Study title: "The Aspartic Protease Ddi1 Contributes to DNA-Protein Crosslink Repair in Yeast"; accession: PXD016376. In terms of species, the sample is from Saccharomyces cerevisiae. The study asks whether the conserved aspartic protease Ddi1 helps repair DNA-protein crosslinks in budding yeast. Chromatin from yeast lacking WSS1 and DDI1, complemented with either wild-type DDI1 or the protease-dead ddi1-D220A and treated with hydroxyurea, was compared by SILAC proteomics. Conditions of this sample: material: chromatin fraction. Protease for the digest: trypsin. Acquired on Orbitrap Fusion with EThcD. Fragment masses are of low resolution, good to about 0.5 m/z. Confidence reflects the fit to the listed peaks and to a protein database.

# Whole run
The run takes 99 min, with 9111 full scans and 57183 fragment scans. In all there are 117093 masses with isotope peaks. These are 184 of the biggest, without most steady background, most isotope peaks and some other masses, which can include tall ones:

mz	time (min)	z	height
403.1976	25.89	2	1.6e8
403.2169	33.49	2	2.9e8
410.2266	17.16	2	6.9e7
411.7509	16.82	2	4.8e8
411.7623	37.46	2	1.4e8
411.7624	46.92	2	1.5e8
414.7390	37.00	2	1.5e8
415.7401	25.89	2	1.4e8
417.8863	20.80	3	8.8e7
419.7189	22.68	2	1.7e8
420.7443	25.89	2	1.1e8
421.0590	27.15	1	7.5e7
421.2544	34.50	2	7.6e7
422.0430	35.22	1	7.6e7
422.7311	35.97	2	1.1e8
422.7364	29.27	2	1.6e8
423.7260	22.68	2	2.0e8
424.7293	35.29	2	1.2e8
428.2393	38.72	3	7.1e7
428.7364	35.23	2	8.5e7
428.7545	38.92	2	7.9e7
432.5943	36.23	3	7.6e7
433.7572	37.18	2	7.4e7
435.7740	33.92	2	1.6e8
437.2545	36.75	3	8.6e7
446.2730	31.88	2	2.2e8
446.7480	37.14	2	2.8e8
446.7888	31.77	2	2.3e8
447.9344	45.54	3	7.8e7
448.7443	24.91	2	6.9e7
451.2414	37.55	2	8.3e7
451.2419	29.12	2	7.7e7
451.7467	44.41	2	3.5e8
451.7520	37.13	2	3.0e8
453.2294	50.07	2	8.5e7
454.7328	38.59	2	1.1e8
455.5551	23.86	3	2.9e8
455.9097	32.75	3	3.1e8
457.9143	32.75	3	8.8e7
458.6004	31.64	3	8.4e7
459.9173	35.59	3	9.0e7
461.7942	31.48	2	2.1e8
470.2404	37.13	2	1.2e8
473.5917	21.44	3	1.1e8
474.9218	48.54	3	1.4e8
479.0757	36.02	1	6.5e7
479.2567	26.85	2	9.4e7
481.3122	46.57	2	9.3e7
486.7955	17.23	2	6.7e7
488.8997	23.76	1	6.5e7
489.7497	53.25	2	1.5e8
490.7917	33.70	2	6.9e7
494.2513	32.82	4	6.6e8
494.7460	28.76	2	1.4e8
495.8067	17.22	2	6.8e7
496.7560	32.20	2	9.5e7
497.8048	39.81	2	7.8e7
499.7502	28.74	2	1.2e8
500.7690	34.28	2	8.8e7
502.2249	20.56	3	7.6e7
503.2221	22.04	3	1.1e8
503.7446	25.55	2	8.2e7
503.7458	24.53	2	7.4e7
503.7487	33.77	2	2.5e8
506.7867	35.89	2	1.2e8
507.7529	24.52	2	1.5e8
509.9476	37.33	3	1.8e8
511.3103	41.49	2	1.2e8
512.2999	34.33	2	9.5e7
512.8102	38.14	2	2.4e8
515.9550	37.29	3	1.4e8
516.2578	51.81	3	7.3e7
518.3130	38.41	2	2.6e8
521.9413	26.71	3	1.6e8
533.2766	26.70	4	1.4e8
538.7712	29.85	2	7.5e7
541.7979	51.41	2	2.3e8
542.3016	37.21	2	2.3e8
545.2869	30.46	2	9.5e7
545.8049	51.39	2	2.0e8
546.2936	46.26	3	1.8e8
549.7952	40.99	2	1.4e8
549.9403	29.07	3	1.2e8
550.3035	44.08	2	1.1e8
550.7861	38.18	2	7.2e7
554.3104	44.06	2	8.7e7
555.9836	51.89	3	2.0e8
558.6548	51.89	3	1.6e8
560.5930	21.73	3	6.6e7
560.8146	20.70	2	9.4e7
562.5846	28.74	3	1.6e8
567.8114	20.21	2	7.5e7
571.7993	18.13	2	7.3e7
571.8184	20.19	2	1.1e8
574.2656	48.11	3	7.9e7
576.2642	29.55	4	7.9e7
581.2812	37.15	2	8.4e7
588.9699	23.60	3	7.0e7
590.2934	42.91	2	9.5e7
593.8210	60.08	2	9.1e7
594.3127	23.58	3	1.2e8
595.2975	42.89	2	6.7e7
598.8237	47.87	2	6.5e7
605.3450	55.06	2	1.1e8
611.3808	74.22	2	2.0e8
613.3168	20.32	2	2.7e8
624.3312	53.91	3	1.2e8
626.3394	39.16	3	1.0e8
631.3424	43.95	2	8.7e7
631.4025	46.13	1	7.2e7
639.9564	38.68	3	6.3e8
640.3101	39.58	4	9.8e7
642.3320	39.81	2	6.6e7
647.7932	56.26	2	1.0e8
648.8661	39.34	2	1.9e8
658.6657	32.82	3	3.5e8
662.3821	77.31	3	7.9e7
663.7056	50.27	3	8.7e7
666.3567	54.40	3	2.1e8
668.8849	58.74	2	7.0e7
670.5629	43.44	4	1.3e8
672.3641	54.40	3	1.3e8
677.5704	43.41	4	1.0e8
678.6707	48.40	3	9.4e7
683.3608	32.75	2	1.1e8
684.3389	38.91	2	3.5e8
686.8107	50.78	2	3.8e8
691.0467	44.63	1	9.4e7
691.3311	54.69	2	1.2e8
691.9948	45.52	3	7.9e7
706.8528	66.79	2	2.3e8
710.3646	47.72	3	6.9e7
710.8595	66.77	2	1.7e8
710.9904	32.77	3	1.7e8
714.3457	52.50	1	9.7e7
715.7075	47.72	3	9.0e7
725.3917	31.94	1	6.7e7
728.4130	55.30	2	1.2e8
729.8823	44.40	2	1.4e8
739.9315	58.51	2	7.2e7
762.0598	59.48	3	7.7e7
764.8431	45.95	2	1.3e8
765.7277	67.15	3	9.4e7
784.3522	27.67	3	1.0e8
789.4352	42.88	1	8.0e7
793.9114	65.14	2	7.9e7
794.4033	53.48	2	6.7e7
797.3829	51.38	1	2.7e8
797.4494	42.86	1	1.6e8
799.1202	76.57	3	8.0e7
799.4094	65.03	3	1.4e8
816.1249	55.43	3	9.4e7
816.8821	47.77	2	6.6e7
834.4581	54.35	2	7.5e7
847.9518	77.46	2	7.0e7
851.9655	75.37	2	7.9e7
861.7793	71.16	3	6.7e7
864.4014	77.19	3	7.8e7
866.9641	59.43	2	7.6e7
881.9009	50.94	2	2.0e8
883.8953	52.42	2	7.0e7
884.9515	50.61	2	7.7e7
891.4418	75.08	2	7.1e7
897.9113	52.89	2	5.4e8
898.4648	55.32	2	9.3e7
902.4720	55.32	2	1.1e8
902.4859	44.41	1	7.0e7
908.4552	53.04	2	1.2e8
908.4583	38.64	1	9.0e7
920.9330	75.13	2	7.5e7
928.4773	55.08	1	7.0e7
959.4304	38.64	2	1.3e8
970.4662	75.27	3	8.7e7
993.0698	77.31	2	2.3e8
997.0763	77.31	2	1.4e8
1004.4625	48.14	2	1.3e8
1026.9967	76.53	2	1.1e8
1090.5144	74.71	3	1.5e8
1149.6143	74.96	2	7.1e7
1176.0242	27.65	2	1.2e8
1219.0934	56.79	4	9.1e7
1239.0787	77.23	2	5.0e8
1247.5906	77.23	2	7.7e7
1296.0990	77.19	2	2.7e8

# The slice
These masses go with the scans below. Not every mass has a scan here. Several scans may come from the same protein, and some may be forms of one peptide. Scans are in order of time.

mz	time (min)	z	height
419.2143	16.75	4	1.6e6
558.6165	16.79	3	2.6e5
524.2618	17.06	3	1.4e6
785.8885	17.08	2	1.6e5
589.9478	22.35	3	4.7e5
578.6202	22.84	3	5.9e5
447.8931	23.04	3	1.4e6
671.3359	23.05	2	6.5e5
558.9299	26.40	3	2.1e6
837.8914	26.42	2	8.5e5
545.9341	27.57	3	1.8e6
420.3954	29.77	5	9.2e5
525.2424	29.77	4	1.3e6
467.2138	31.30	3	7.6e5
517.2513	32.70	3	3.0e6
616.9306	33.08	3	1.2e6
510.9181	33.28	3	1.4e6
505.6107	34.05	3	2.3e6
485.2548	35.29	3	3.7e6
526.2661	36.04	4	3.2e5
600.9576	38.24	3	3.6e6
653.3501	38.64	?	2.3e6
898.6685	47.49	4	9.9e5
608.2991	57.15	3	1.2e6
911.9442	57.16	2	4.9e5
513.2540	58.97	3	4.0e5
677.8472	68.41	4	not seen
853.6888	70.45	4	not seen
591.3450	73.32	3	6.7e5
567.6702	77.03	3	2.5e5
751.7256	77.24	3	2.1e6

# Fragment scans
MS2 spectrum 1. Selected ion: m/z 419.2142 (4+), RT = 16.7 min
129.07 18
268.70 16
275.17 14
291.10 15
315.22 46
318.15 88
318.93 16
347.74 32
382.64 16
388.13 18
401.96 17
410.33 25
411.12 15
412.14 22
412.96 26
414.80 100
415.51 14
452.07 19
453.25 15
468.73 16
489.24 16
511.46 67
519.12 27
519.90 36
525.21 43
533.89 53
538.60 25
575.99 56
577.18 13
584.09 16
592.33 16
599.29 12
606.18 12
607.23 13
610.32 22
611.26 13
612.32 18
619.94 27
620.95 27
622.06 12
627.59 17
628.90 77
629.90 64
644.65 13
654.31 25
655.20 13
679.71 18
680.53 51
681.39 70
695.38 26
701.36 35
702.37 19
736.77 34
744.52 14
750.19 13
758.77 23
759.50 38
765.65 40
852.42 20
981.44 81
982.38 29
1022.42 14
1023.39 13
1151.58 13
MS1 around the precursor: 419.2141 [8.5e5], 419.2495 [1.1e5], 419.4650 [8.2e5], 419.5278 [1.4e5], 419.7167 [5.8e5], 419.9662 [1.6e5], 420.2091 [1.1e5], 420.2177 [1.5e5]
Top candidate: EGIAHETPEEIHRR [confident]
Assigned peaks: z2 315.22; c4 388.13; precursor-H2O^4 414.80; z3 452.07; y7^2 468.73; z8^2 511.46; c5 525.21; z9^2 575.99; y9^2 584.09; c11^2 612.32; z10^2 644.65; c6 654.31; z12^2 736.77; y12^2 744.52; c13^2 758.77; c8 852.42; c9 981.44

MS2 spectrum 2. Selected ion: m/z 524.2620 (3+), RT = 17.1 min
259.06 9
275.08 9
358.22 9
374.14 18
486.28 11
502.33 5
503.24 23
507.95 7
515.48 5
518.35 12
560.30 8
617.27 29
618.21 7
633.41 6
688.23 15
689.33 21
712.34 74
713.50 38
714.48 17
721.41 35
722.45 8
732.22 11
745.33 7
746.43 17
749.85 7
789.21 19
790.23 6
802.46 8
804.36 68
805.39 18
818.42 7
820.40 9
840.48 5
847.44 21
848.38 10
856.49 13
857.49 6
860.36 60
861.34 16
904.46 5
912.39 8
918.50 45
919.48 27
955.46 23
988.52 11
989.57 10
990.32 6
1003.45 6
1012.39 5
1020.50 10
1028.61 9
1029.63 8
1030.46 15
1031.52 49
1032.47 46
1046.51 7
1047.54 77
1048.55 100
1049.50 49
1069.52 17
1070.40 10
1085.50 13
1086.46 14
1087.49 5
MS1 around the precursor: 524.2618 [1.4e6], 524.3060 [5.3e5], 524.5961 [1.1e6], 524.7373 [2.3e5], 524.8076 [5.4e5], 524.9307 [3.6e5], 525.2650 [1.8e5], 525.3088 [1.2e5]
Top candidate: QEVEGGDGAEPQVKK [confident]
Assigned peaks: z2 259.06; c2 275.08; z3 358.22; c3 374.14; y4 502.33; c4 503.24; precursor-H2O^3 518.35; c5 560.30; c6 617.27; z6 712.34; c14^2 721.41; c7 732.22; c8 789.21; z8 840.48; y8 856.49; c9 860.36; z9 955.46; y10 1028.61; z11 1069.52; y11 1085.50; c11 1086.46

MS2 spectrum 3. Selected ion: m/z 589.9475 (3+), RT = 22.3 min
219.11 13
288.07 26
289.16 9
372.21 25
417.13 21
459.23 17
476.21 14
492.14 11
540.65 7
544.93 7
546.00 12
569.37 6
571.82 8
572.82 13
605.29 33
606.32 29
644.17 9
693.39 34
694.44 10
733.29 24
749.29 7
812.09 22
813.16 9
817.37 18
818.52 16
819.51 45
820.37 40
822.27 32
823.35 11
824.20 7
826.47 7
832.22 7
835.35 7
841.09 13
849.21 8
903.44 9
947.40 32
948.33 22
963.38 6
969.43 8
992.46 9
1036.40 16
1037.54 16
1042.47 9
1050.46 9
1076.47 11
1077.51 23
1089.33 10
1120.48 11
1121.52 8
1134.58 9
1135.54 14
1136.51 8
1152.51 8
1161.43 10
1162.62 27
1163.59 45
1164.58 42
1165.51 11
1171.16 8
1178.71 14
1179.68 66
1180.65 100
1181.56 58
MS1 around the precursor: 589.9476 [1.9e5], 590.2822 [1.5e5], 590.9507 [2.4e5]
Top candidate: EKPSFSEDVKEEESK [confident]
Assigned peaks: c3 372.21; c4 459.23; z4 476.21; y4 492.14; z5 605.29; c5 606.32; c6 693.39; z6 733.29; y6 749.29; z14^2 812.09; c7 822.27; z8 947.40; y8 963.38; c9 1036.40; z9 1076.47; z10 1163.59; c10 1164.58

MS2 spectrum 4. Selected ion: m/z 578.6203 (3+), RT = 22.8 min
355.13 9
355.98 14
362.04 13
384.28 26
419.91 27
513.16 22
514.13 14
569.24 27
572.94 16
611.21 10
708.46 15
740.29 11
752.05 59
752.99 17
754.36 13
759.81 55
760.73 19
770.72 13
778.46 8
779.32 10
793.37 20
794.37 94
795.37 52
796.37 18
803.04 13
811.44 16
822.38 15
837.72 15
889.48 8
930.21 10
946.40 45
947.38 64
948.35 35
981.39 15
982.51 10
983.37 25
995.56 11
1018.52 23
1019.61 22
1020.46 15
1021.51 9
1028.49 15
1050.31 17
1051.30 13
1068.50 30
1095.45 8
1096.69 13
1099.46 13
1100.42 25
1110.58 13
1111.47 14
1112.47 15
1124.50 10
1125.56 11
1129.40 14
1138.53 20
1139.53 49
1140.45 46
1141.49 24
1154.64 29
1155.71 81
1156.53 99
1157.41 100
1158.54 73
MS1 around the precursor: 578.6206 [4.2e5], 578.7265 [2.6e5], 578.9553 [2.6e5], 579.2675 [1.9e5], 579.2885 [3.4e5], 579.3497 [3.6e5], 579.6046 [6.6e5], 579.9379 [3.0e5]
Top candidate: NTSYQESPGLQERPK [probable]
Assigned peaks: z3 384.28; z4 513.16; c5 611.21; z12^2 708.46; c6 740.29; z13^2 752.05; z6 754.36; y13^2 759.81; b14^2 794.37; z7 811.44; c9 981.39; z9 995.56; z10 1124.50

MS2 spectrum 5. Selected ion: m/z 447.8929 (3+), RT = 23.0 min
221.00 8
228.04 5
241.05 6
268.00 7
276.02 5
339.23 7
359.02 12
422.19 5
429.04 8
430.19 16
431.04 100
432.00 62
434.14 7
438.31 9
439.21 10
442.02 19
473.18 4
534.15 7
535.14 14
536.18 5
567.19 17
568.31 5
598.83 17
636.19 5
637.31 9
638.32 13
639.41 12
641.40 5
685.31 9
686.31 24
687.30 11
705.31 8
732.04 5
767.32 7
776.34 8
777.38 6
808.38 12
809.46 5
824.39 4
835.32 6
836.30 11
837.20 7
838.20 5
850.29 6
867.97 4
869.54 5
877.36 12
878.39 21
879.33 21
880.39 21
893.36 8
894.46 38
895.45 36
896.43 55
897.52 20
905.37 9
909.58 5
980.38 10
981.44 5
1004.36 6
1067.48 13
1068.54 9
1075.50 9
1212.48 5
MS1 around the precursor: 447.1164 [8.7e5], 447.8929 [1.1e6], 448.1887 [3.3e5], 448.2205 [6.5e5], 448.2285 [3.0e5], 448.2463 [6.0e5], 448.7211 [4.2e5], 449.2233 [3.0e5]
Top candidate: EESATLGAEVAHK [confident]
Assigned peaks: z2 268.00; c2 276.02; c4 434.14; z4 438.31; precursor-H2O^3 442.02; c5 535.14; z5 567.19; z12^2 598.83; y6-NH3 637.31; z6 638.32; c7 705.31; c8 776.34; z8 808.38; y8 824.39; c9 905.37; z10 980.38; c10 1004.36; z11 1067.48; c11 1075.50

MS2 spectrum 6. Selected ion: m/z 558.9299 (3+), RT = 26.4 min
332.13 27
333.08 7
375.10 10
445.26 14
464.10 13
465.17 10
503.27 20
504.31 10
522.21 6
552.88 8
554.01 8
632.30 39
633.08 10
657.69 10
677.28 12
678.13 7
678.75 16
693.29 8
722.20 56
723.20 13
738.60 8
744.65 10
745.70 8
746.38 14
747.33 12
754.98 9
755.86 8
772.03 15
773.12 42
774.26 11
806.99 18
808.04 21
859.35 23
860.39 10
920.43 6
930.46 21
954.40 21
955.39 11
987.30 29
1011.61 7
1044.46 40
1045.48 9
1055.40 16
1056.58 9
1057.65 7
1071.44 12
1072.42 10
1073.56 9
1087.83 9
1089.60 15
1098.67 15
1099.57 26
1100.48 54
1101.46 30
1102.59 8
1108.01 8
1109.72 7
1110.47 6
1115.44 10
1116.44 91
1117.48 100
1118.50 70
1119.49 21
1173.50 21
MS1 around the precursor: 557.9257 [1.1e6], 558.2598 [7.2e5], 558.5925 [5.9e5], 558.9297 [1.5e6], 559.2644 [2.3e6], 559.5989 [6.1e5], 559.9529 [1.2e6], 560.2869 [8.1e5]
Top candidate: DTSSGGVTHANEQLMK [confident]
Assigned peaks: z3 375.10; c5 465.17; z4 503.27; c6 522.21; z5 632.30; c8 or z14^2 722.20; z6 746.38; c15^2 773.12; c9 859.35; c10 930.46; z8 954.40; c11 1044.46; z9 1055.40; y9 1071.44; c12 1173.50

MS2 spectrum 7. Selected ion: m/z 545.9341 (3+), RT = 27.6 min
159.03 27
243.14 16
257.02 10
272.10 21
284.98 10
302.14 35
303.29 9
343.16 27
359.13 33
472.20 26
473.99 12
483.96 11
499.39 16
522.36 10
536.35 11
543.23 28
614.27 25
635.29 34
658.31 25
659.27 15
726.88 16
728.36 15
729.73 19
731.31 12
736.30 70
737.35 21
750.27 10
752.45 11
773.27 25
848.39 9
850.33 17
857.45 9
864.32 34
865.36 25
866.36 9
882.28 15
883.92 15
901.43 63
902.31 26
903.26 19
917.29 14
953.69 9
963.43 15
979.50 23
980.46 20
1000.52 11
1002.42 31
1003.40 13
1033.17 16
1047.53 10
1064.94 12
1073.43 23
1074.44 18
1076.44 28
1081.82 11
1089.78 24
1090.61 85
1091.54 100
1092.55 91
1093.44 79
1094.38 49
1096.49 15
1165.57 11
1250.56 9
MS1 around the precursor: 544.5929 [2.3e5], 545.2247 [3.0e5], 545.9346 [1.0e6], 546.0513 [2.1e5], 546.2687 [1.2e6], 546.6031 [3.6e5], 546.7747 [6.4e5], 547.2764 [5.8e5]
Top candidate: FHGIYTQDDRDIR [confident]
Assigned peaks: z1 159.03; a2 257.02; z2 272.10; c2 302.14; c3 359.13; c4 472.20; z4 543.23; c5 635.29; z5 658.31; b12^2 731.31; c6 736.30; z6 773.27; c7 864.32; z7 901.43; y7 917.29; c8 979.50; z8 1002.42; z9 1165.57; c10 1250.56

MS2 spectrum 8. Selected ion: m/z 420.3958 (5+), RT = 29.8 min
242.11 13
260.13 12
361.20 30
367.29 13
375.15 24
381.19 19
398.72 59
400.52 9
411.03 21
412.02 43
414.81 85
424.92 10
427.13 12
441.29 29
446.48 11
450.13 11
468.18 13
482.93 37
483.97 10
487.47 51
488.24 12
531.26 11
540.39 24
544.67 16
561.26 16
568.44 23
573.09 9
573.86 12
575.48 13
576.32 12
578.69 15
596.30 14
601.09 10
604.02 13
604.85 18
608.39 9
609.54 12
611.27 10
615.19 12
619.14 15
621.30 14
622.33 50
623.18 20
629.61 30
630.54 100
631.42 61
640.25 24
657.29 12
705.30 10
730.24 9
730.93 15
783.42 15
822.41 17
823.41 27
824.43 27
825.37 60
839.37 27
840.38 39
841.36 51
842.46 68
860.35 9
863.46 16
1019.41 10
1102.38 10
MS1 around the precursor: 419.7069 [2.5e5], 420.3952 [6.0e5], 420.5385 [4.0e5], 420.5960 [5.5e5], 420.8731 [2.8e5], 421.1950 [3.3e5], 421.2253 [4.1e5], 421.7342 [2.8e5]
Top candidate: YGHLMIMTDQDHDGSHIK [probable]
Assigned peaks: y2 260.13; c3 375.15; z3 381.19; z4 468.18; c12^3 487.47; c9^2 540.39; z10^2 568.44; c5 or z11^2 619.14; z6 640.25; c7 863.46

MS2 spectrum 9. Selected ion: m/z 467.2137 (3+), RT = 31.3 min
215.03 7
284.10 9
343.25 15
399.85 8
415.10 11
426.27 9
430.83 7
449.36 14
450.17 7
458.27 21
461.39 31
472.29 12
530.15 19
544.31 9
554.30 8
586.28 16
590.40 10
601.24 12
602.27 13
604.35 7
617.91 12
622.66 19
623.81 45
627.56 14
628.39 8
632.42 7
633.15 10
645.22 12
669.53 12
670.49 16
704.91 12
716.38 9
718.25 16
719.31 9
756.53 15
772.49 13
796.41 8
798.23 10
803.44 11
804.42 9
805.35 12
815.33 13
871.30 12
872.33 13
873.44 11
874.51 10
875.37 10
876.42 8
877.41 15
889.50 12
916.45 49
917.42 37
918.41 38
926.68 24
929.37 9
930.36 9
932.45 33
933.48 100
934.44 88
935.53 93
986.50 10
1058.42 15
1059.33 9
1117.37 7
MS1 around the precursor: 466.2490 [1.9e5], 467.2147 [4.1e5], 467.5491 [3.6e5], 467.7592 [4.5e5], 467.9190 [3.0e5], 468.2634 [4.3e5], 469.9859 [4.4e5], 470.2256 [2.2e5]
Top candidate: EHMDDGINEAIR [confident]
Assigned peaks: c2 284.10; z3 343.25; b7^2 399.85; c3 415.10; precursor-H2O^3 461.39; z4 472.29; c4 530.15; z5 586.28; y5 602.27; c5 645.22; z7 756.53; y7 772.49; c7 815.33; z8 871.30; c8 929.37; z9 986.50; c9 1058.42; z10 1117.37

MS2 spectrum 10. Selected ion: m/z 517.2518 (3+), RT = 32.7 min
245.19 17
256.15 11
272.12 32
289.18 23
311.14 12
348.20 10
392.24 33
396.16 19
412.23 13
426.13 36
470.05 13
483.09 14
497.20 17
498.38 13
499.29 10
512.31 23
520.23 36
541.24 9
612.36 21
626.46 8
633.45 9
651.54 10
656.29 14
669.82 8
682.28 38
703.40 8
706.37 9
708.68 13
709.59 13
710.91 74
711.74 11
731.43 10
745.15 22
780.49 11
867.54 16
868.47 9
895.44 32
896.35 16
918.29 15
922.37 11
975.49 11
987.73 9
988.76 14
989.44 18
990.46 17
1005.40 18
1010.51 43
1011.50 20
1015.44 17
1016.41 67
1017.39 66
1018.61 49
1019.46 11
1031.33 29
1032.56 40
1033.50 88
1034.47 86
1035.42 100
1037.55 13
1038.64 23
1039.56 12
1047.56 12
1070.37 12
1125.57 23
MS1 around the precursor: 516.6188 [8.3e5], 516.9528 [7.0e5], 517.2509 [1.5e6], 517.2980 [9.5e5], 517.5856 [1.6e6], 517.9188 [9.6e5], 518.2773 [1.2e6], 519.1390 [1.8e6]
Top candidate: RAFQLFDDDHTGK [confident]
Assigned peaks: c2 245.19; z3 289.18; c3 392.24; z4 426.13; b8^2 497.20; c4 520.23; z5 541.24; c5 633.45; z6 656.29; c11^2 682.28; c12^2 710.91; c6 780.49; c7 895.44; z8 918.29; c8 1010.51; z9 1031.33; c9 1125.57

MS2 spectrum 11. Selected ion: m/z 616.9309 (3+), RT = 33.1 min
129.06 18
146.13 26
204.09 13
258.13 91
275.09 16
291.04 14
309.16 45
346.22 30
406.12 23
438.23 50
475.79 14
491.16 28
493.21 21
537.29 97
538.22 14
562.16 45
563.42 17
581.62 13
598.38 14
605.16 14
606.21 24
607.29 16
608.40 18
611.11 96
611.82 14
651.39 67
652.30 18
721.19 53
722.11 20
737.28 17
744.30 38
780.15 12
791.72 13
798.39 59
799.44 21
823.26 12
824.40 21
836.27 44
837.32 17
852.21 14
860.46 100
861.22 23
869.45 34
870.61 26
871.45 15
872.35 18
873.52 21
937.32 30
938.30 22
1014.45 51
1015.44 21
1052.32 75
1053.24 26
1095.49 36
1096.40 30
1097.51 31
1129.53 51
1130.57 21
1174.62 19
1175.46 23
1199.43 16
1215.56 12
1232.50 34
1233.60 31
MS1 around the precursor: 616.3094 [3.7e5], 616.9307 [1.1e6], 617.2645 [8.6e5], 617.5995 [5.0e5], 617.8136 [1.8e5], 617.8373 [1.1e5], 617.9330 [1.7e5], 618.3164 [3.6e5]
Top candidate: KYEVNFDTDDDTDSGK [confident]
Assigned peaks: y1-H2O 129.06; c1 146.13; y2 204.09; z3 275.09; y3 291.04; c2 309.16; y4 406.12; c3 438.23; z5 491.16; c4 537.29; z6 606.21; y11^2 608.40; precursor-H2O^3 611.11; c5 651.39; z7 721.19; y7 737.28; c6 798.39; b14^2 823.26; z8 836.27; c15^2 860.46; z9 937.32; c8 1014.45; z10 1052.32; c9 1129.53; z11 1199.43; y11 1215.56

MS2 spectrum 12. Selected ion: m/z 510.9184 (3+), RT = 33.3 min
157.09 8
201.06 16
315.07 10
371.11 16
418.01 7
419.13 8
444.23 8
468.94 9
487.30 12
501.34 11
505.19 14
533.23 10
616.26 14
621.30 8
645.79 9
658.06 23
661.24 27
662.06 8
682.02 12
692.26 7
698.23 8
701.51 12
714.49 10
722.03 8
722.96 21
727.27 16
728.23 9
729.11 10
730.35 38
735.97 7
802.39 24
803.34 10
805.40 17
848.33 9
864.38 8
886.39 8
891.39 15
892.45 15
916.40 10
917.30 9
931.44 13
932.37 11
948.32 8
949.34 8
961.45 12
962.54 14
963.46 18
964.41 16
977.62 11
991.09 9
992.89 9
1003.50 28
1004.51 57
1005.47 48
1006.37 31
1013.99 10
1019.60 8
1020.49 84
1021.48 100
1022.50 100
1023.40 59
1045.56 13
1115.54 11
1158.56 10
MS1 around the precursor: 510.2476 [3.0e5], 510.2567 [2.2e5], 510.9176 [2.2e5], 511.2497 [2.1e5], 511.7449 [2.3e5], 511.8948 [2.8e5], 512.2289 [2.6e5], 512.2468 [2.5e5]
Top candidate: AEAEDLRNELENK [confident]
Assigned peaks: b2 201.06; z4 487.30; c5 533.23; z5 616.26; z11^2 658.06; c12^2 701.51; z6 730.35; c7 802.39; z7 886.39; c8 916.40; c9 1045.56; c10 1158.56

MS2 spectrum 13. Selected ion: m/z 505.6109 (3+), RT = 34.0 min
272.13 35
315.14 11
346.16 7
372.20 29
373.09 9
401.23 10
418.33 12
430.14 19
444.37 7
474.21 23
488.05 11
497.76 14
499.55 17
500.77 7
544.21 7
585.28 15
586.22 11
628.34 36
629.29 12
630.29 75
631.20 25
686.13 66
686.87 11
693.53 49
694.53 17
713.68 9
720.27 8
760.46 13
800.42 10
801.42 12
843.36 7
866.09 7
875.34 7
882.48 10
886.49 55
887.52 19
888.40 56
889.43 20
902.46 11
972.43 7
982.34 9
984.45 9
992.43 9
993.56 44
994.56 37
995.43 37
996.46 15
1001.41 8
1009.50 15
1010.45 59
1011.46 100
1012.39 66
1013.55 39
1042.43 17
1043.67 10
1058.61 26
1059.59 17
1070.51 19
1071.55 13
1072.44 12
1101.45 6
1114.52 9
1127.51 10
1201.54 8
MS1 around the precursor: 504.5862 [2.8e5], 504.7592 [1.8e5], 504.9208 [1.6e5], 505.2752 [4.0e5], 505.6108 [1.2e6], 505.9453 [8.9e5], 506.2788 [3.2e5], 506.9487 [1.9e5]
Top candidate: QEAQREELISLAK [confident]
Assigned peaks: z3 315.14; c3 346.16; y4-NH3 401.23; y4 418.33; c4 474.21; z6 628.34; c5 630.29; z12^2 686.13; c12^2 693.53; z8 886.49; c7 888.40; y8 902.46; b8 984.45; c8 1001.41; y9 1058.61; c9 1114.52; c10 1201.54

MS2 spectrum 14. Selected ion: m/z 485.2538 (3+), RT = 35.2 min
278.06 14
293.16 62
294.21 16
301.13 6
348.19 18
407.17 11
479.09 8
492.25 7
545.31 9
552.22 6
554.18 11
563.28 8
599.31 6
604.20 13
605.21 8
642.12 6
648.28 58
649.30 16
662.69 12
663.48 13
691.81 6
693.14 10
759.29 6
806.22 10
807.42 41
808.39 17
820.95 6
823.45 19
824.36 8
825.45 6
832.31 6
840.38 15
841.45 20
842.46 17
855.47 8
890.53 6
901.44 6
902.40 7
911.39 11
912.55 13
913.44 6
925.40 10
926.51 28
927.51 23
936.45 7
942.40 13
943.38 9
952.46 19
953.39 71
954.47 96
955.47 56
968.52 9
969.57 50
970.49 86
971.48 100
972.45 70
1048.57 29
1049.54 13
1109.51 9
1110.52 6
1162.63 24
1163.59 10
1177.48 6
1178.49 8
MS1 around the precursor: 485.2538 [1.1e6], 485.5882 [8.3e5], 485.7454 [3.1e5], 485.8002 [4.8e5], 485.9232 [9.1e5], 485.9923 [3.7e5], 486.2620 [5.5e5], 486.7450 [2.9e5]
Top candidate: KFEPERPFEFK [confident]
Assigned peaks: z2 278.06; c2 293.16; y2 294.21; z3 407.17; z4 554.18; c5 648.28; y10^2 663.48; z6 807.42; y6 823.45; c7 901.44; z7 936.45; y7 952.46; c8 1048.57; z9 1162.63; y9 1178.49

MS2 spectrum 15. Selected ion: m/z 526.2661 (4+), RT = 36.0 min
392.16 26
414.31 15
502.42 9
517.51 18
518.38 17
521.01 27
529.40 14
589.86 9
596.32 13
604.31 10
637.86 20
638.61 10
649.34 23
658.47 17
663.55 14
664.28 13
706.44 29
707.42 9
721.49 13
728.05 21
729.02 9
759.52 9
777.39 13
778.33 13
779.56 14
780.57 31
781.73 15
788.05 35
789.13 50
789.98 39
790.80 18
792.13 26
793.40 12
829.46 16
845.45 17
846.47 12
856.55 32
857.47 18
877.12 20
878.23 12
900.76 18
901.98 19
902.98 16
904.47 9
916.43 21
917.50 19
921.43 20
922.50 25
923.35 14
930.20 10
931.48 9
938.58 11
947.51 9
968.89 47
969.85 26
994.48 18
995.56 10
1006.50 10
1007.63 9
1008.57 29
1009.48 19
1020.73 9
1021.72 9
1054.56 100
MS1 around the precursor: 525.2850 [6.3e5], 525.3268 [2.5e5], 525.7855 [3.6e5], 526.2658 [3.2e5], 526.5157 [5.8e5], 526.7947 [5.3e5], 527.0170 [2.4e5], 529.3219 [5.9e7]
Top candidate: no peptide assigned

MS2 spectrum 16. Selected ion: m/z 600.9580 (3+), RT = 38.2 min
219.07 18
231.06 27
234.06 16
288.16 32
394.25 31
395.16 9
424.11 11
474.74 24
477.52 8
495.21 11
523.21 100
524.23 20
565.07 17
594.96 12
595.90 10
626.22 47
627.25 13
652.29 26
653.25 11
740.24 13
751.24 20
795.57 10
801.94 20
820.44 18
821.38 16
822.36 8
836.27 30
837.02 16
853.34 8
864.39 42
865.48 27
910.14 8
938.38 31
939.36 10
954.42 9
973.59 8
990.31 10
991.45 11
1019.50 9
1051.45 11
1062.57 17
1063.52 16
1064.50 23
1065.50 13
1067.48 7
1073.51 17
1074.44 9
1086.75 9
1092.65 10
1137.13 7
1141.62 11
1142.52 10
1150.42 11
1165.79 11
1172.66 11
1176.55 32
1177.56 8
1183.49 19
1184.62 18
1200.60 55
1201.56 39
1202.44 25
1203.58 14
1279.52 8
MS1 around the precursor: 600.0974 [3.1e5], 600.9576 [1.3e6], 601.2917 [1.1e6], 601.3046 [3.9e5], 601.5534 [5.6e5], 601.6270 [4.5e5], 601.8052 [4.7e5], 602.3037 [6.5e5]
Top candidate: RGYEEVITPNMYNSK [confident]
Assigned peaks: c2 231.06; y2 234.06; c3 394.25; b8^2 474.74; z4 495.21; c4 523.21; precursor-H2O^3 594.96; z5 626.22; c5 652.29; z6 740.24; c6 751.24; y7 853.34; c7 864.39; z8 938.38; y8 954.42; z9 1051.45; c9 1062.57; y9 1067.48; z10 1150.42; c10 1176.55; z11 1279.52

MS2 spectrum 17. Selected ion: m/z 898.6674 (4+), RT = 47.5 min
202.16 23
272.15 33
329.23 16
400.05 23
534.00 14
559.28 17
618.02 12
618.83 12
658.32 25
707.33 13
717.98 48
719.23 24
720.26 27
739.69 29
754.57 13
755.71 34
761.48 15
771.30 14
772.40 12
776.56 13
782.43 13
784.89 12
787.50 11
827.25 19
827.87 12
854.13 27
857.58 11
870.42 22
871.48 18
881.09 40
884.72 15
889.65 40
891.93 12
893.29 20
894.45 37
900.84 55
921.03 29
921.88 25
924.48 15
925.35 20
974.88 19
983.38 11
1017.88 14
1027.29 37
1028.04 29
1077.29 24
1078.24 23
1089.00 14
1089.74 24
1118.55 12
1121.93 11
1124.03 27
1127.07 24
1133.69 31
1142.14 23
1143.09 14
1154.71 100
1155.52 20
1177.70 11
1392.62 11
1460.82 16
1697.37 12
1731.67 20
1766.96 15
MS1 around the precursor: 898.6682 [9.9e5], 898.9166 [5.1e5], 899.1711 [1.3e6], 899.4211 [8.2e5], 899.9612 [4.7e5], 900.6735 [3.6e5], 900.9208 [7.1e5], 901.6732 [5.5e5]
Top candidate: DVPMVDSHEATEEPPTTSTNTPSFPHLAQEQAK [confident]
Assigned peaks: z2 202.16; c3 329.23; c5 559.28; z6 658.32; y20^3 717.98; z21^3 755.71; z7 771.30; y7 787.50; z16^2 870.42; b8 881.09; z17^2 921.03; y8 924.48; c9 1027.29; y19^2 1028.04; c22^2 1177.70; c32^2 1731.67

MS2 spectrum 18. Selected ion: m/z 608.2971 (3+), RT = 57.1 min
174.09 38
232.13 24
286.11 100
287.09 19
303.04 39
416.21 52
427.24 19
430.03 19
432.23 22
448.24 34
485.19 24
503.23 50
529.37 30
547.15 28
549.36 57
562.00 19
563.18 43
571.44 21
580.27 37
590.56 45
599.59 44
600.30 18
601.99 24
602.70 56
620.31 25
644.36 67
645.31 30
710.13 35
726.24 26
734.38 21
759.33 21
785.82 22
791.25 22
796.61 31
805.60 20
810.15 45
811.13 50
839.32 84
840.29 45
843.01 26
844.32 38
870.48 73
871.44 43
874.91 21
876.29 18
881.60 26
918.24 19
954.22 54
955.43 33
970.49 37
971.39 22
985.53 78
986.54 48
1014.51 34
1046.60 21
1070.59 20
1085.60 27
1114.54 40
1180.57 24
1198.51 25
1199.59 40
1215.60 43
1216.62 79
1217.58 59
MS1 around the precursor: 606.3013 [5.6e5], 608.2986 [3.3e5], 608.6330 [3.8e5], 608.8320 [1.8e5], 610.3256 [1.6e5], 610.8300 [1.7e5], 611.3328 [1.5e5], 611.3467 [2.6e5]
Top candidate: REILDLIDEYDSEGR [confident]
Assigned peaks: c1 174.09; y2 232.13; b2 286.11; c2 303.04; c3 416.21; b7^2 427.24; z4 432.23; y4 448.24; c4 529.37; z5 547.15; y5 563.18; c5 644.36; z6 710.13; y6 726.24; z7 839.32; c7 870.48; z8 954.22; c8 985.53; c9 1114.54; z10 1180.57

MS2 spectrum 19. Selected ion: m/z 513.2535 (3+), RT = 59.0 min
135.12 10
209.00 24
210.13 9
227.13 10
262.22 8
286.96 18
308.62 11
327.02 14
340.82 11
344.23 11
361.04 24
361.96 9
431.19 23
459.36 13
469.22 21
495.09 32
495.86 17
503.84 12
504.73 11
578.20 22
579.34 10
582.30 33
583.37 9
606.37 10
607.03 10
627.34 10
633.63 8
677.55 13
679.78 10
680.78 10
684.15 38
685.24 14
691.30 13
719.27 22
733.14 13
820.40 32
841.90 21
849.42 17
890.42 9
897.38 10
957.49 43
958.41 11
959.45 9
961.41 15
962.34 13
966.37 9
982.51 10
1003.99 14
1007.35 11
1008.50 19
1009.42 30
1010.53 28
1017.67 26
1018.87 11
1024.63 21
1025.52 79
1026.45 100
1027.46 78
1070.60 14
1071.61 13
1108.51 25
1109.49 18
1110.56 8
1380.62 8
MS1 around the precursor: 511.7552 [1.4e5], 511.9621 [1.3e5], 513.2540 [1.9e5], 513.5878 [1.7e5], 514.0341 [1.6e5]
Top candidate: YYSFLEHLYFR [confident]
Assigned peaks: c2 344.23; c3 431.19; z3 469.22; c4 578.20; z4 582.30; y9^2 606.37; z10^2 679.78; c5 691.30; z5 719.27; c6 820.40; c7 957.49; z7 961.41; c8 1070.60; z8 1108.51; c10 1380.62

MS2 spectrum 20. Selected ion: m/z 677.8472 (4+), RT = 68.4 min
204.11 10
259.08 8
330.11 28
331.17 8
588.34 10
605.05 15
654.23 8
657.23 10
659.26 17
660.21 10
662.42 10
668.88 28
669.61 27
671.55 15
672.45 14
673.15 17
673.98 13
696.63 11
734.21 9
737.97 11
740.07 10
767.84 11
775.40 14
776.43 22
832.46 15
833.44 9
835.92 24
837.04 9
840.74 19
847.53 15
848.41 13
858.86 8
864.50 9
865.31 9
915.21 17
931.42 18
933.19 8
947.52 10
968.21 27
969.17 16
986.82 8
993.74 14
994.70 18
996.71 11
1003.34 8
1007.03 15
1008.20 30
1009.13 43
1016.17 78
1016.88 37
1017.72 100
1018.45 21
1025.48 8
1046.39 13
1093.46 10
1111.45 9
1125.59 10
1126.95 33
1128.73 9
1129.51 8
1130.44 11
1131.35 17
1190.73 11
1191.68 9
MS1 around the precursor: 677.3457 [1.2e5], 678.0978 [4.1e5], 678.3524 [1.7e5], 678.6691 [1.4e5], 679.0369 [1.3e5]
Top candidate: TYNEHIRDEGIEQLLYIFQAAGK [confident]
Assigned peaks: y2 204.11; z3 259.08; z4 330.11; c5 662.42; y7 734.21; c12^2 737.97; z14^2 767.84; c6 775.40; z15^2 832.46; c7 931.42; z17^2 968.21; c16^2 996.71; c8 1046.39; c18^2 1126.95; c19^2 1190.73

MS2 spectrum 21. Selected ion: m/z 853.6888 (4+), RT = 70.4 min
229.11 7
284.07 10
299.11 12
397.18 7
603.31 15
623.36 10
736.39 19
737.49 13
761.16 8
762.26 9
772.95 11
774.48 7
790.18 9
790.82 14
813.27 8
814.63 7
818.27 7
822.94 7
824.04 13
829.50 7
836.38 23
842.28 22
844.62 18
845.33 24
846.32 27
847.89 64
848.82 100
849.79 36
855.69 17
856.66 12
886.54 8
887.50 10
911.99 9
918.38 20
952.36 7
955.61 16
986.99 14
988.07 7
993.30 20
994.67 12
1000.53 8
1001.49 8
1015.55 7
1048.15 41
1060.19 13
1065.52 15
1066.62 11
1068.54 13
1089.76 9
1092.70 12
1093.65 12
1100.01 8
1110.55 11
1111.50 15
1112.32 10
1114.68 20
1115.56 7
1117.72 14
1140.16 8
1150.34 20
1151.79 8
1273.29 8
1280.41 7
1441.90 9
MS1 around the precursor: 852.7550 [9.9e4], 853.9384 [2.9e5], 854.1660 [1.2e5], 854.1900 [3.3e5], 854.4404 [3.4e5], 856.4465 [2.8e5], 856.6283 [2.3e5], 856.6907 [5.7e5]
Top candidate: EHILILTPMQTFHQQYWDNLLQLNYPR [confident]
Assigned peaks: c2 284.07; c3 397.18; c5 623.36; c6 736.39; z6 774.48; y6 or c13^2 790.18; z7 887.50; z14^2 or c15^2 918.38; y15^2 994.67; z8 1000.53; z16^2 1060.19; c9 1065.52; c17^2 1092.70; z17^2 1110.55; z9 1114.68; c18^2 1150.34; c12 1441.90

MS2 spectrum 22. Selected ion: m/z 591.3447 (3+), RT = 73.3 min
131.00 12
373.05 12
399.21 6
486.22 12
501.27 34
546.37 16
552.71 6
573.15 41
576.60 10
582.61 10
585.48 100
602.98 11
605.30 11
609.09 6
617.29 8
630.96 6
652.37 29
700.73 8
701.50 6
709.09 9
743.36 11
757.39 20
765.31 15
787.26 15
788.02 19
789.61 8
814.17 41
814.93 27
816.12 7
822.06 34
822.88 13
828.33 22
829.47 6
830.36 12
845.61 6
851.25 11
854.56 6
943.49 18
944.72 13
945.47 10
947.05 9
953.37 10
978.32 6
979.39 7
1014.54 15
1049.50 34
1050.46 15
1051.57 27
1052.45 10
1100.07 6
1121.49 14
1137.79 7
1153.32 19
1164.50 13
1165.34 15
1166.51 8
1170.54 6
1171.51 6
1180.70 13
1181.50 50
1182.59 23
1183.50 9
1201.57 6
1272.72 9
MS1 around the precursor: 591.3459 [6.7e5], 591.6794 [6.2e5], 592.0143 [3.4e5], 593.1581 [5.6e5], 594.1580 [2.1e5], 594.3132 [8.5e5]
Top candidate: EILLSWADLITELKK [confident]
Assigned peaks: z1 131.00; c3 373.05; c4 486.22; z4 501.27; c5 573.15; precursor-H2O^3 585.48; y11^2 652.37; y12^2 709.09; z13^2 757.39; y13^2 765.31; z14^2 814.17; c14^2 or y14^2 822.06; z7 828.33; c7 830.36; z8 943.49; c8 945.47; z9 1014.54; c11 1272.72

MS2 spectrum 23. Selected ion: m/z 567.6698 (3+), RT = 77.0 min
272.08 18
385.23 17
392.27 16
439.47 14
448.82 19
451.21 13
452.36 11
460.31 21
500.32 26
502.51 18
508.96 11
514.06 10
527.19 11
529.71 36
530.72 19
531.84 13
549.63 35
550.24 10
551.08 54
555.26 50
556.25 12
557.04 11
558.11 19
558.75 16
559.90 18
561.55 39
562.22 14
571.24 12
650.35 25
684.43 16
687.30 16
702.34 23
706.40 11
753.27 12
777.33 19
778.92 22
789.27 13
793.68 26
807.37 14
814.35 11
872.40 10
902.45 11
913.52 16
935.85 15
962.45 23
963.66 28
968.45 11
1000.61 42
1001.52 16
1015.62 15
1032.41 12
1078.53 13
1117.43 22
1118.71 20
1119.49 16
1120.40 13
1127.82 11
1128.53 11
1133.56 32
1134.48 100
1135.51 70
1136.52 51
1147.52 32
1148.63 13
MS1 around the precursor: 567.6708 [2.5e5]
Top candidate: ELISNLLISFVSIPR [probable]
Assigned peaks: y2 272.08; y3 385.23; c4 460.31; z5 555.26; precursor-H2O^3 561.55; y5 571.24; c6 687.30; z6 702.34; z7 789.27; z8 902.45; c8 913.52; c9 1000.61; z9 1015.62; z10 1128.53; c10 1147.52

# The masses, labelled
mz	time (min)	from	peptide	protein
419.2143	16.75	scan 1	EGIAHETPEEIHRR	UTP21
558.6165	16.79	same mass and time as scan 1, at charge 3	EGIAHETPEEIHRR	UTP21
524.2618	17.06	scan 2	QEVEGGDGAEPQVKK	RSC8
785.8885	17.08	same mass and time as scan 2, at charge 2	QEVEGGDGAEPQVKK	RSC8
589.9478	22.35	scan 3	EKPSFSEDVKEEESK	IOC4
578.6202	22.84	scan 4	NTSYQESPGLQERPK	CNM67
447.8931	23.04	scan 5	EESATLGAEVAHK	RSC8
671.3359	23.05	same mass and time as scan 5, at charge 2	EESATLGAEVAHK	RSC8
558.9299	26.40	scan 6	DTSSGGVTHANEQLMK	MET5
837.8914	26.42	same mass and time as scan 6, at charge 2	DTSSGGVTHANEQLMK	MET5
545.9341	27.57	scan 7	FHGIYTQDDRDIR	MET5
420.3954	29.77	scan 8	YGHLMIMTDQDHDGSHIK	TOP2
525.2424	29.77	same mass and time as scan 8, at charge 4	YGHLMIMTDQDHDGSHIK	TOP2
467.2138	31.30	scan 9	EHMDDGINEAIR	IST1
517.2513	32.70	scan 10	RAFQLFDDDHTGK	CDC31
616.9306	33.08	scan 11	KYEVNFDTDDDTDSGK	BCP1
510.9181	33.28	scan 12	AEAEDLRNELENK	CNM67
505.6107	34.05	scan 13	QEAQREELISLAK	MET5
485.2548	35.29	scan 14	KFEPERPFEFK	MET5
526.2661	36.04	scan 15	unknown	-
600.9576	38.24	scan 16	RGYEEVITPNMYNSK	THS1
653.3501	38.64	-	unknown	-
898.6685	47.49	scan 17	DVPMVDSHEATEEPPTTSTNTPSFPHLAQEQAK	RSC8
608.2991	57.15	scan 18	REILDLIDEYDSEGR	CDC31
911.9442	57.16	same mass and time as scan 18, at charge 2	REILDLIDEYDSEGR	CDC31
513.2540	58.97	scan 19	YYSFLEHLYFR	BRO1
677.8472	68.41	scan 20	TYNEHIRDEGIEQLLYIFQAAGK	GSH1
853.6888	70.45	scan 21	EHILILTPMQTFHQQYWDNLLQLNYPR	MNN9
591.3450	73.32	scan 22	EILLSWADLITELKK	PDP3
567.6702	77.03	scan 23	ELISNLLISFVSIPR	RUD3
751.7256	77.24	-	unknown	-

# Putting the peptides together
- Scans 2, 5 and 17: 3 peptides of Chromatin structure-remodeling complex protein RSC8 (RSC8, P43609). These scans cover residues 9-54 and 208-222 of its 557 residues.
- Scans 4 and 12: 2 peptides of Chaotic nuclear migration protein 67 (CNM67, P53865). These scans cover residues 83-97 and 327-339 of its 581 residues.
- Scans 6, 7, 13 and 14: 4 peptides of Sulfite reductase [NADPH] subunit beta (MET5, P47169). These scans cover residues 388-400, 870-898 and 1191-1201 of its 1442 residues.
- Scans 10 and 18: 2 peptides of Cell division control protein 31 (CDC31, P06704). These scans cover residues 59-73 and 100-112 of its 161 residues.